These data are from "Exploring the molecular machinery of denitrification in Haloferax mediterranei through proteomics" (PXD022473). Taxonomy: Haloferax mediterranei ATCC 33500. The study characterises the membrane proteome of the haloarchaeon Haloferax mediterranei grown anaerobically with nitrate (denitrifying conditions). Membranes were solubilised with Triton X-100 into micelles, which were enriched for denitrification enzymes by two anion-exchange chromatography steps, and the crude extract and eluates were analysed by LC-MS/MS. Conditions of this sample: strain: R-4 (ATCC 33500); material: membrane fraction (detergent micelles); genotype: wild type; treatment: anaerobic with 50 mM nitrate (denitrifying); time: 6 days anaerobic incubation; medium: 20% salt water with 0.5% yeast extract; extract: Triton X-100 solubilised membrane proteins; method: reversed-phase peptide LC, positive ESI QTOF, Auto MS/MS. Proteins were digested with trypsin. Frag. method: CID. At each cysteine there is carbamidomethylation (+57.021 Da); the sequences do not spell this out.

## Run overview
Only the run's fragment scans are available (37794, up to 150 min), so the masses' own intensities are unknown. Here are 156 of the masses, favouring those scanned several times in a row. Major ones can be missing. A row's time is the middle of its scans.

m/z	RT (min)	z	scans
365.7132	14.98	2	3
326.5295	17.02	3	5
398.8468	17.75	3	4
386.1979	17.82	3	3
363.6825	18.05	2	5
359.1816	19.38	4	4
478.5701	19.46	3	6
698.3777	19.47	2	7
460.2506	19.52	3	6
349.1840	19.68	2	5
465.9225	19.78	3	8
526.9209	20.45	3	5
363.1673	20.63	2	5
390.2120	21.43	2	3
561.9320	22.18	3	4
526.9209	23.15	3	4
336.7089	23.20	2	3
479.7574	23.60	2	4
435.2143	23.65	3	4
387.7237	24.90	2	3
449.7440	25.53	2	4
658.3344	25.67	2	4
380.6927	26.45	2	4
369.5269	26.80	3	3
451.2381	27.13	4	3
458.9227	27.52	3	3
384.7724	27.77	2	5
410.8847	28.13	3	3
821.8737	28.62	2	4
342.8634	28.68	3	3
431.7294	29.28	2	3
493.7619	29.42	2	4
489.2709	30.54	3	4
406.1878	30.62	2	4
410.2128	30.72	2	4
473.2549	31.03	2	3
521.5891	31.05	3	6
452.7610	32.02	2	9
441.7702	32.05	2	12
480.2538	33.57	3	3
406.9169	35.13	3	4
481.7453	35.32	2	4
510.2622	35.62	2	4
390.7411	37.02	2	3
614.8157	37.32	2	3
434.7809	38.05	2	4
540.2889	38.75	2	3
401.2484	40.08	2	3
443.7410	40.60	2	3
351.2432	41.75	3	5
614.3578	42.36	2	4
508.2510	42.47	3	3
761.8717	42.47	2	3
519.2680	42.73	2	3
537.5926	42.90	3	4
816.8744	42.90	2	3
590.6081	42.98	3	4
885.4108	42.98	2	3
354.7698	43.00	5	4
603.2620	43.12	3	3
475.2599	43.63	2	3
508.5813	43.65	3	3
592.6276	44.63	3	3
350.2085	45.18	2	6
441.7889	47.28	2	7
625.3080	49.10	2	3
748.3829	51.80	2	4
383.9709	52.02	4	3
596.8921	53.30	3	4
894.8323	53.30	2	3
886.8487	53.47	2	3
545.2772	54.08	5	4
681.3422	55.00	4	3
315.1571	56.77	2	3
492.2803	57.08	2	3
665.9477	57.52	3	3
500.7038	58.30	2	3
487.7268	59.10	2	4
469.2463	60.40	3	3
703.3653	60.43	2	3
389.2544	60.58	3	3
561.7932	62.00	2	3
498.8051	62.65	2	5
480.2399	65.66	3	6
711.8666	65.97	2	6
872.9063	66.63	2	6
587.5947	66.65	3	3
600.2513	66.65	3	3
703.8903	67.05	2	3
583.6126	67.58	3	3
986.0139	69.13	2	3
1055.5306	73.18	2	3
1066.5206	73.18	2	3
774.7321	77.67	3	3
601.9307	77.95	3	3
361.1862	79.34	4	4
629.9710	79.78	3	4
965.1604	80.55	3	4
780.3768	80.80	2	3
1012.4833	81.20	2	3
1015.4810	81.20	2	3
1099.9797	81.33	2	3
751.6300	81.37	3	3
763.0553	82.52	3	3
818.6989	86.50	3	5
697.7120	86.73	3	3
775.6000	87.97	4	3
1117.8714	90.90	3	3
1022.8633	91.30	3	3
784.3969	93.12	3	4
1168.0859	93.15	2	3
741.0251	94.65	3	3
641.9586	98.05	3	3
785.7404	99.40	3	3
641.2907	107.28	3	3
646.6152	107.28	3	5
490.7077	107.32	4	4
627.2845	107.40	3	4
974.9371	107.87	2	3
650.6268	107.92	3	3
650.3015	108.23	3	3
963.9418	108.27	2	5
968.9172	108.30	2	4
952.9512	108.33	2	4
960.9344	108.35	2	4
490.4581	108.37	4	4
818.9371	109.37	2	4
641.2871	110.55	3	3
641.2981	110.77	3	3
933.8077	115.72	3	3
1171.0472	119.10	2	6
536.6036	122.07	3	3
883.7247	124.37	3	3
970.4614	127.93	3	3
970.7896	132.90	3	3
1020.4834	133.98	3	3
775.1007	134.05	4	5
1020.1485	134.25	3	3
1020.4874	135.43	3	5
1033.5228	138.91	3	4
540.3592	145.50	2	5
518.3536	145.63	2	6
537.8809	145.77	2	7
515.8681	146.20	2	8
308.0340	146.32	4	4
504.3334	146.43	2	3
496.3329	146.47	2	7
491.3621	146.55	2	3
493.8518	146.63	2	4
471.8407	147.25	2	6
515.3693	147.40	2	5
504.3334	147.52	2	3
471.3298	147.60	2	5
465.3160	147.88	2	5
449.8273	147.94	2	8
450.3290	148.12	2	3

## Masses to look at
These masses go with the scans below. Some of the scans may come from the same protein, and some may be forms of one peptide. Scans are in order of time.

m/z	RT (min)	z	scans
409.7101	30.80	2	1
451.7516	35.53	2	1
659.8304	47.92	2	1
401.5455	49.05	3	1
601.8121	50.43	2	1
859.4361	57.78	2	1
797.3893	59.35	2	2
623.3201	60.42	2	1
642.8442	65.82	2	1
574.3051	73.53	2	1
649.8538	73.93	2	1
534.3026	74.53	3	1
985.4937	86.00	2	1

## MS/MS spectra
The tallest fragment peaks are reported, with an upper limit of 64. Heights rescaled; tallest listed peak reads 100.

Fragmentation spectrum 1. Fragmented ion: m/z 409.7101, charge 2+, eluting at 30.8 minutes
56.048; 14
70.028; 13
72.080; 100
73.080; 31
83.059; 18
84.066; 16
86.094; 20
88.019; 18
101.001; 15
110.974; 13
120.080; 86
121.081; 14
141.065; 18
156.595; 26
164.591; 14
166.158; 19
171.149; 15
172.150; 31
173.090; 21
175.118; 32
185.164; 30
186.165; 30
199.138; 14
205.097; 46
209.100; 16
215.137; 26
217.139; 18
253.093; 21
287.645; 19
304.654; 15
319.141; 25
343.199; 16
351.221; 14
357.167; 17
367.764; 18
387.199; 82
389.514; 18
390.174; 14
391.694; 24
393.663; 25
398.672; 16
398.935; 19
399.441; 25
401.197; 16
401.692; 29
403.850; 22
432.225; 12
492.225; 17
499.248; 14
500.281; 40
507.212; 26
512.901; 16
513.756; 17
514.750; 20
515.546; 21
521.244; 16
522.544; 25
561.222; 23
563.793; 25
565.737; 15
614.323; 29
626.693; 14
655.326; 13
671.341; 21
Proposed peptide: FGNLPDR - firm
Interpreted peaks: {"86.094": "imm. L/I", "120.080": "imm. F", "121.081": "imm. F M+1", "175.118": "y1", "205.097": "b2", "319.141": "b3", "387.199": "y3", "401.197": "precursor-NH3^2", "432.225": "b4", "500.281": "y4", "614.323": "y5", "671.341": "y6"}

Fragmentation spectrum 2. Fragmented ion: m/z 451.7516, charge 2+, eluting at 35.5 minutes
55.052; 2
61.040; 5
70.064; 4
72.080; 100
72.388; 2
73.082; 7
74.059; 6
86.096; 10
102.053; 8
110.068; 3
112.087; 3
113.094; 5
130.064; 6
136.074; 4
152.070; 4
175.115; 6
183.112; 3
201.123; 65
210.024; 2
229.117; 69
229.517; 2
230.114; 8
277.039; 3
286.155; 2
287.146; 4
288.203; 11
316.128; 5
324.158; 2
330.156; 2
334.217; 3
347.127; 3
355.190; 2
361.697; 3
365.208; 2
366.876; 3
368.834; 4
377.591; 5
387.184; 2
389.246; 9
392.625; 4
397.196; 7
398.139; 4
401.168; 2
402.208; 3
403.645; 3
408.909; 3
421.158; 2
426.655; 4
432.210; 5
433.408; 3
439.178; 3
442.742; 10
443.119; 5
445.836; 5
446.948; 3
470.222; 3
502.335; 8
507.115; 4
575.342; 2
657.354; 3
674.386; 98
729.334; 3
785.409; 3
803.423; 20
Proposed peptide: VEGDLTLR - firm
Interpreted peaks: {"72.080": "imm. V", "73.082": "imm. V M+1", "74.059": "imm. T", "86.096": "imm. L/I", "102.053": "imm. E", "112.087": "imm. R-NH3", "201.123": "a2", "229.117": "b2", "288.203": "y2", "387.184": "internal GDLT", "389.246": "y3", "401.168": "b4", "442.742": "precursor-H2O^2", "502.335": "y4", "657.354": "y6-NH3", "674.386": "y6", "785.409": "y7-H2O", "803.423": "y7"}

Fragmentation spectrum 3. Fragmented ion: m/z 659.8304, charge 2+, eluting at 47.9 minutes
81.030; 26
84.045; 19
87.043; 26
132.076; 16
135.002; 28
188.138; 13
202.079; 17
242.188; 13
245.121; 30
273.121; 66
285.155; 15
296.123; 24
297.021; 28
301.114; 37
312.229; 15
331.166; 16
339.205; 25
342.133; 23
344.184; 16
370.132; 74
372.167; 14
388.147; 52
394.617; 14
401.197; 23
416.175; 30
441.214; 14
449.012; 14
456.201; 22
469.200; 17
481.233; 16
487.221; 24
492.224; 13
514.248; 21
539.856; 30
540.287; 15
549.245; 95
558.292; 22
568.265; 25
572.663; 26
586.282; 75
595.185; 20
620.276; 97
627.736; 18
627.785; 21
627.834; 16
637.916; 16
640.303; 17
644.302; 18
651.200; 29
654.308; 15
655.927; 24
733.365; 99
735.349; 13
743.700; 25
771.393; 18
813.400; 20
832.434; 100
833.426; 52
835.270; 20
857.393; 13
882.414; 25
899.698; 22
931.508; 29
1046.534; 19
Proposed peptide: SGGADVVLAGGMER - firm
Interpreted peaks: {"84.045": "imm. E-H2O", "202.079": "b3", "273.121": "b4", "301.114": "internal GGAD", "312.229": "internal VVL", "370.132": "b5-H2O", "388.147": "b5", "469.200": "b6-H2O", "487.221": "b6", "492.224": "y4", "549.245": "y5", "558.292": "a7", "568.265": "b7-H2O", "586.282": "b7", "620.276": "y6", "733.365": "y7", "832.434": "y8", "931.508": "y9", "1046.534": "y10"}

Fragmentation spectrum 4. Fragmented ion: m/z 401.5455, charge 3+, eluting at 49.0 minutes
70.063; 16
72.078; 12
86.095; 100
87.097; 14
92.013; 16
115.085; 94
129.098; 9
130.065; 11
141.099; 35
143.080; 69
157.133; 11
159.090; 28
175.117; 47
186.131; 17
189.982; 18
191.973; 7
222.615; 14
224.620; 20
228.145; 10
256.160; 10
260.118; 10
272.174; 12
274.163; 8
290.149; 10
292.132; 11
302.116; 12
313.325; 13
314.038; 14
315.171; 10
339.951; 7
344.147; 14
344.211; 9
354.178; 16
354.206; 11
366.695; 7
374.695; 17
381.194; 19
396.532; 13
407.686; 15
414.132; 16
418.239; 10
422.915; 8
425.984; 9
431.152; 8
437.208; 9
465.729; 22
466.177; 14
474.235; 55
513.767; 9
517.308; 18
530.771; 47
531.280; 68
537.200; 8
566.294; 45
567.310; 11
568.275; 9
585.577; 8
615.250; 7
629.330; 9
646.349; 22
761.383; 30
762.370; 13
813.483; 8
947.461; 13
Proposed peptide: AALWDEVKDR - firm
Interpreted peaks: {"72.078": "imm. V", "86.095": "imm. L/I", "87.097": "imm. L/I M+1", "115.085": "a2", "143.080": "b2", "159.090": "imm. W", "175.117": "y1", "290.149": "y2", "302.116": "internal WD", "315.171": "y5-NH3^2", "344.147": "internal DEV", "381.194": "y6^2", "418.239": "y3", "474.235": "y7^2", "517.308": "y4", "530.771": "y8^2", "566.294": "y9^2", "629.330": "y5-NH3", "646.349": "y5", "761.383": "y6", "947.461": "y7"}

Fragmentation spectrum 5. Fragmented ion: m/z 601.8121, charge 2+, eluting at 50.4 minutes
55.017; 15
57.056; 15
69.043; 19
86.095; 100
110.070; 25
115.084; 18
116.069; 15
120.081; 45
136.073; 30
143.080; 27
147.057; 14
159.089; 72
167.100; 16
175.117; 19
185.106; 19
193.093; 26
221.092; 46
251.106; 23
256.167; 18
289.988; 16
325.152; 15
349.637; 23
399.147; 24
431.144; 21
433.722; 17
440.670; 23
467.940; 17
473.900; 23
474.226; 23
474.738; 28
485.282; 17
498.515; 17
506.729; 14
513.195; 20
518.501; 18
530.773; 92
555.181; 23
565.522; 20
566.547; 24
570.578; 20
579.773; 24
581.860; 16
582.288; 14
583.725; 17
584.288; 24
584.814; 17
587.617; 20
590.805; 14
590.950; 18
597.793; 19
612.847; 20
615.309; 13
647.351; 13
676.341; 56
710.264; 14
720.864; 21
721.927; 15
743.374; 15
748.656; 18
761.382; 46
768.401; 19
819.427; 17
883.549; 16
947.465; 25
Same neutral mass as scan 4, at another charge. The peaks in common include scan 4's b2, y1, y6, y7, y7^2 and y8^2.
Proposed peptide: AALWDEVKDR - good
Interpreted peaks: {"86.095": "imm. L/I", "115.084": "a2", "143.080": "b2", "159.089": "imm. W", "175.117": "y1", "256.167": "b3", "474.226": "y7^2", "530.773": "y8^2", "743.374": "y6-H2O", "761.382": "y6", "947.465": "y7"}

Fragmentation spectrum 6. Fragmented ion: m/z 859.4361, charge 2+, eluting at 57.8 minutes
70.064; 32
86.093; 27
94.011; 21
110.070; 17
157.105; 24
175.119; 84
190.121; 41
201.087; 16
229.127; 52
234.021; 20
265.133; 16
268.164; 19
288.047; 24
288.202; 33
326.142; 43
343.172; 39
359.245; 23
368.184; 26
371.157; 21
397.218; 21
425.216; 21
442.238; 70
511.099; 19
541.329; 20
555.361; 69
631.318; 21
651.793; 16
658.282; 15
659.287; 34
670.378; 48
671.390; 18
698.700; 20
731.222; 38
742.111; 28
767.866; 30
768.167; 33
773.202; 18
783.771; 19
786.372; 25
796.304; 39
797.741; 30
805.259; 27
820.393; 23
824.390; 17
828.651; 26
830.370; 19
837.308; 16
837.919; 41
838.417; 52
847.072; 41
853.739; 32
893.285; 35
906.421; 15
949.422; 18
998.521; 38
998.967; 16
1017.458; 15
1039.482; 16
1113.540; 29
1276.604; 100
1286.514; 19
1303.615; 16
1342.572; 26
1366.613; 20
Proposed peptide: GK[Carbamyl]NVYDDNVDPVALR - fair; else [Carbamyl]-GKNVYDDNVDPVALR - speculative
Interpreted peaks for the leading candidate: {"70.064": "imm. P", "86.093": "imm. L/I", "175.119": "y1", "229.127": "b2", "268.164": "internal PVA", "288.202": "y2", "326.142": "b3-NH3", "343.172": "b3", "359.245": "y3", "425.216": "b4-NH3", "442.238": "b4", "555.361": "y5", "670.378": "y6", "998.521": "y9", "1113.540": "y10", "1276.604": "y11", "1342.572": "b12-NH3"}

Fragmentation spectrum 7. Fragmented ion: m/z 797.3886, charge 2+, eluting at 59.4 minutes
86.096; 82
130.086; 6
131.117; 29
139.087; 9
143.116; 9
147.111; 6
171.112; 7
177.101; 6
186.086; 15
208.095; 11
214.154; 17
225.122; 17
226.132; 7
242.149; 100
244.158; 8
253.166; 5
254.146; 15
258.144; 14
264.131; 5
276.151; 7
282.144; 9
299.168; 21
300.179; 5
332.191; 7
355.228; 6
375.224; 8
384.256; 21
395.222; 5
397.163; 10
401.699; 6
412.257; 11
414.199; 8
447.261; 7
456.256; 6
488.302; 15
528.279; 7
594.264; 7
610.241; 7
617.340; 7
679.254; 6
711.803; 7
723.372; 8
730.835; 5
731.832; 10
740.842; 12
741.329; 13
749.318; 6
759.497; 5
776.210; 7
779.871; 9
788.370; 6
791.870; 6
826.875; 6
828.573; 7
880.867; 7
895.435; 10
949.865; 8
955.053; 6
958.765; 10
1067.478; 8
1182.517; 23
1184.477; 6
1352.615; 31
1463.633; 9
Proposed peptide: IQGIDGDYDEIVEK - firm
Interpreted peaks: {"86.096": "imm. L/I", "130.086": "y1-NH3", "143.116": "internal GI-CO", "147.111": "y1", "171.112": "internal GI", "186.086": "internal QG", "214.154": "a2", "225.122": "b2-NH3", "242.149": "b2", "258.144": "y2-H2O", "276.151": "y2", "282.144": "b3-NH3", "299.168": "b3", "375.224": "y3", "384.256": "a4", "395.222": "b4-NH3", "412.257": "b4", "414.199": "internal QGID", "488.302": "y4", "617.340": "y5", "731.832": "y13-H2O^2", "740.842": "y13^2", "788.370": "precursor-H2O^2", "895.435": "y7", "1067.478": "y9", "1182.517": "y10", "1352.615": "y12", "1463.633": "y13-NH3"}

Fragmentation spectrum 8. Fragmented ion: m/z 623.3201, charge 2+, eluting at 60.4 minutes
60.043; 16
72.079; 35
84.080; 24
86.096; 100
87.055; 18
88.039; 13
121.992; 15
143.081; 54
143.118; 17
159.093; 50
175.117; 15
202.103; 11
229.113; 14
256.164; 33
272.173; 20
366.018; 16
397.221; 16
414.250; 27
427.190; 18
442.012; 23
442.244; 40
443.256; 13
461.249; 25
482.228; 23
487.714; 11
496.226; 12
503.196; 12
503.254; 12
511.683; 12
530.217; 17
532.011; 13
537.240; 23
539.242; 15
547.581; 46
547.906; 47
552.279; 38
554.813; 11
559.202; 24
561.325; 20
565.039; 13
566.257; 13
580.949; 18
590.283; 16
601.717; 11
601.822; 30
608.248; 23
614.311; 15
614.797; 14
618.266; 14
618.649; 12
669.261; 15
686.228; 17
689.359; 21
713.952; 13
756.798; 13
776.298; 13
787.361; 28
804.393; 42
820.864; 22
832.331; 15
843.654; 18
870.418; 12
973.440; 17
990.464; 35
Against scan 4, the neutral mass is about 43.01 Da heavier. Recurring here: that scan's b2 and y1. Moved by the same mass, divided by the ion's charge: that scan's y3 to 461.249, y5 to 689.359, y6 to 804.393, y7 to 990.464, y8^2 to 552.279.
Proposed peptide: AALWDEVK[Carbamyl]DR - good
Interpreted peaks: {"72.079": "imm. V", "86.096": "imm. L/I", "88.039": "imm. D", "143.081": "b2", "159.093": "imm. W", "175.117": "y1", "256.164": "b3", "414.250": "a4", "442.244": "b4", "461.249": "y3", "552.279": "y8^2", "614.311": "precursor-H2O^2", "614.797": "precursor-NH3^2", "689.359": "y5", "787.361": "y6-NH3", "804.393": "y6", "973.440": "y7-NH3", "990.464": "y7"}

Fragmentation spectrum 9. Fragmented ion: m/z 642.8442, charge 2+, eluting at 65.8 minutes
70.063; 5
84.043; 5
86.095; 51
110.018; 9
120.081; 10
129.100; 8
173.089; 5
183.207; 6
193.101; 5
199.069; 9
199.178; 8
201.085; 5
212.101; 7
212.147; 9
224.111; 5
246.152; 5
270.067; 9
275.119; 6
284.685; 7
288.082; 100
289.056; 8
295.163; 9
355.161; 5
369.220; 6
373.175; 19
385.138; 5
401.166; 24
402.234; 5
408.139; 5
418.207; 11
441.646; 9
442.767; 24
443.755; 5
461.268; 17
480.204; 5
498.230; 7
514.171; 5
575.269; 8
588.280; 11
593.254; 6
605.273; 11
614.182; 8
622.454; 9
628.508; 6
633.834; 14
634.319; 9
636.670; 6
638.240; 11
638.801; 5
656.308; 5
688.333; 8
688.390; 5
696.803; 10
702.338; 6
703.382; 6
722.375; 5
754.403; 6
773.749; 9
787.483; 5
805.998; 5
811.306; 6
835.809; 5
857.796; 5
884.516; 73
Proposed peptide: DGDLPVNLSGGLK - good
Interpreted peaks: {"70.063": "imm. P", "86.095": "imm. L/I", "129.100": "y1-H2O", "270.067": "b3-H2O", "288.082": "b3", "401.166": "b4", "442.767": "y9^2", "461.268": "y5", "480.204": "b5-H2O", "633.834": "precursor-H2O^2", "634.319": "precursor-NH3^2", "688.390": "y7", "884.516": "y9"}

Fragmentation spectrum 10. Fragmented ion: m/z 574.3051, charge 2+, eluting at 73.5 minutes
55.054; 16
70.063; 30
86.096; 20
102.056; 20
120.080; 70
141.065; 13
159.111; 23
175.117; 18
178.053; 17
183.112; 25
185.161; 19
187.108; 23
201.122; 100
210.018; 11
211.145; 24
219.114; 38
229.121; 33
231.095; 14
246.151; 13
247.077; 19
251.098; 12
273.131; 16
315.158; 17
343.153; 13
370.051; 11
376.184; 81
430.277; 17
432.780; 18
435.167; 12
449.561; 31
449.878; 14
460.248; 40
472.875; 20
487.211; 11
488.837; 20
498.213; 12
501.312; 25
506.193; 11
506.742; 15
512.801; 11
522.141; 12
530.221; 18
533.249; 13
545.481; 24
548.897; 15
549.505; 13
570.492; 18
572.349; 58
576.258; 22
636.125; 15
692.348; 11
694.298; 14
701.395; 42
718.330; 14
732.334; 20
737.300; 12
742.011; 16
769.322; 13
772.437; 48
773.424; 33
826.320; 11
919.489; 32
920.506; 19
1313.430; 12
Proposed peptide: DLFAEAALAAR - good
Interpreted peaks: {"86.096": "imm. L/I", "102.056": "imm. E", "120.080": "imm. F", "175.117": "y1", "201.122": "a2", "229.121": "b2", "246.151": "y2", "376.184": "b3", "430.277": "y4", "460.248": "y9^2", "501.312": "y5", "572.349": "y6", "576.258": "b5", "701.395": "y7", "718.330": "b7", "772.437": "y8", "919.489": "y9"}

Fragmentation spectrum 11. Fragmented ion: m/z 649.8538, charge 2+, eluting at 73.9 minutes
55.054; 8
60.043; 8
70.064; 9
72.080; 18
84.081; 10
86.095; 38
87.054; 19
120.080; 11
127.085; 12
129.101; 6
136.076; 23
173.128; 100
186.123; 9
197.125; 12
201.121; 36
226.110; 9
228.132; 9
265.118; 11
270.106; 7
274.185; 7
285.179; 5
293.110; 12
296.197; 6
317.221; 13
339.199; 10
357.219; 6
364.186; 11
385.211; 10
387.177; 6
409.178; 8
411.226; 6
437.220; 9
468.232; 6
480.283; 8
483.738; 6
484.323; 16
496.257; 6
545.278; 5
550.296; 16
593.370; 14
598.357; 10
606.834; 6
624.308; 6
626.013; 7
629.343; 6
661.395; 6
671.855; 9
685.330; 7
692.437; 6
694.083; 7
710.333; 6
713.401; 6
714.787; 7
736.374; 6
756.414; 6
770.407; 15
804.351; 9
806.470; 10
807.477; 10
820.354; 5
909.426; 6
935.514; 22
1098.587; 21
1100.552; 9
Proposed peptide: SIYENVIYGLK - firm
Interpreted peaks: {"72.080": "imm. V", "84.081": "imm. K-NH3", "86.095": "imm. L/I", "87.054": "imm. N", "129.101": "y1-H2O", "136.076": "imm. Y", "173.128": "a2", "201.121": "b2", "317.221": "y3", "364.186": "b3", "480.283": "y4", "593.370": "y5", "692.437": "y6", "806.470": "y7", "807.477": "y7 M+1", "935.514": "y8", "1098.587": "y9"}

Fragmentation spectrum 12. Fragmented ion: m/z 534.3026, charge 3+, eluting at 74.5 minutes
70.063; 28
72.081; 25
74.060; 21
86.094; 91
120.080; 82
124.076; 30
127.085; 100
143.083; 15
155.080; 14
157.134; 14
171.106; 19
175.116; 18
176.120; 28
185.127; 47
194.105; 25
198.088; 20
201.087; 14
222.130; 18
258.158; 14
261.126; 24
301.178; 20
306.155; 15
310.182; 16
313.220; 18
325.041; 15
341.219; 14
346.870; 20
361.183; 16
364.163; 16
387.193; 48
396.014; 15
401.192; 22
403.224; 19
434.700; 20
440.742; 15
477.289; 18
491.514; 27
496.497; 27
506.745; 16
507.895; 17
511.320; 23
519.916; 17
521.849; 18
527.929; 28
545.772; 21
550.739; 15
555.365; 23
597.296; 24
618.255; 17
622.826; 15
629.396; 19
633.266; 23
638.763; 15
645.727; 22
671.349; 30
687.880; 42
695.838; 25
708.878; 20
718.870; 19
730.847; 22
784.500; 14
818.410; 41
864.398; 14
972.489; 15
Relative to scan 1, this peptide measures about 782.48 Da heavier. Shared peaks include scan 1's y1, y3 and y6.
Proposed peptide: IAGVGLTK[Carbamyl]FGNLPDR - good
Interpreted peaks: {"70.063": "imm. P", "72.081": "imm. V", "74.060": "imm. T", "86.094": "imm. L/I", "120.080": "imm. F", "157.134": "a2", "175.116": "y1", "185.127": "b2", "194.105": "y3^2", "313.220": "a4", "341.219": "b4", "387.193": "y3", "401.192": "y7-NH3^2", "511.320": "b6", "545.772": "y9^2", "597.296": "y5-NH3", "671.349": "y6", "708.878": "y13^2", "818.410": "y7", "972.489": "y8-NH3"}

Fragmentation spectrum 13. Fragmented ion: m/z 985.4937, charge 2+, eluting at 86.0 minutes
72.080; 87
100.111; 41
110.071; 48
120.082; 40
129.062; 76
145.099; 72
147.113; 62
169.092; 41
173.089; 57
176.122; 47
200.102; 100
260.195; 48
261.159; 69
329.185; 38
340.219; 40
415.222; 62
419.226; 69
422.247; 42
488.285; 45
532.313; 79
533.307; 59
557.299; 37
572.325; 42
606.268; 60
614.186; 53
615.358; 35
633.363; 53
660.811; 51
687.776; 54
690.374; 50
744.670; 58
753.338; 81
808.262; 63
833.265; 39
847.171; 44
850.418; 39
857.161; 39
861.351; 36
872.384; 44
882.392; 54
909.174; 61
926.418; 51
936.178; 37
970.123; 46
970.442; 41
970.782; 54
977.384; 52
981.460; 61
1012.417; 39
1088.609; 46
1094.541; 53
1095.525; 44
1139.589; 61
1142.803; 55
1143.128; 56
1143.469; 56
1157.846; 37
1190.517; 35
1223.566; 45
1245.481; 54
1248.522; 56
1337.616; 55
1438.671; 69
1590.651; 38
Proposed peptide: TAVFLTGGELVEFDDTQK - firm
Interpreted peaks: {"72.080": "imm. V", "120.082": "imm. F", "145.099": "a2", "147.113": "y1", "329.185": "internal LTGG", "419.226": "b4", "532.313": "b5", "606.268": "y5", "615.358": "b6-H2O", "633.363": "b6", "660.811": "y12-NH3^2", "690.374": "b7", "753.338": "y6", "882.392": "y7", "981.460": "y8", "1088.609": "b11", "1094.541": "y9", "1223.566": "y10", "1337.616": "y12", "1438.671": "y13"}

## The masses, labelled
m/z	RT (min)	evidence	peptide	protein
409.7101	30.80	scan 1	FGNLPDR	paaJ
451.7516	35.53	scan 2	VEGDLTLR	pstB1
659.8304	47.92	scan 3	SGGADVVLAGGMER	paaJ
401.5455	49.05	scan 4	AALWDEVKDR	pstB1
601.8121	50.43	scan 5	AALWDEVKDR	pstB1
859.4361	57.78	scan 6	GK[Carbamyl]NVYDDNVDPVALR (site uncertain)	pstB1
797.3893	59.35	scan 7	IQGIDGDYDEIVEK	pstB1
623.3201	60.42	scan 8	AALWDEVK[Carbamyl]DR	pstB1
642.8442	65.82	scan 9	DGDLPVNLSGGLK	paaJ
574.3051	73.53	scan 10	DLFAEAALAAR	paaJ
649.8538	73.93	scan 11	SIYENVIYGLK	pstB1
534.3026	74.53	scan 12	IAGVGLTK[Carbamyl]FGNLPDR	paaJ
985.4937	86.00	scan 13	TAVFLTGGELVEFDDTQK	pstB1

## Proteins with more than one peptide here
- Scans 1, 3, 9, 10 and 12: 5 peptides of Acetyl-CoA C-acyltransferase (paaJ, I3R2R7). These scans cover residues 6-20, 24-34, 100-113 and 318-330 of its 388 residues.
- Scans 2, 4, 5, 6, 7, 8, 11 and 13: 6 peptides of Phosphate ABC transporter ATP-binding protein (pstB1, I3R762). These scans cover residues 108-130, 146-170, 175-184 and 260-277 of its 296 residues.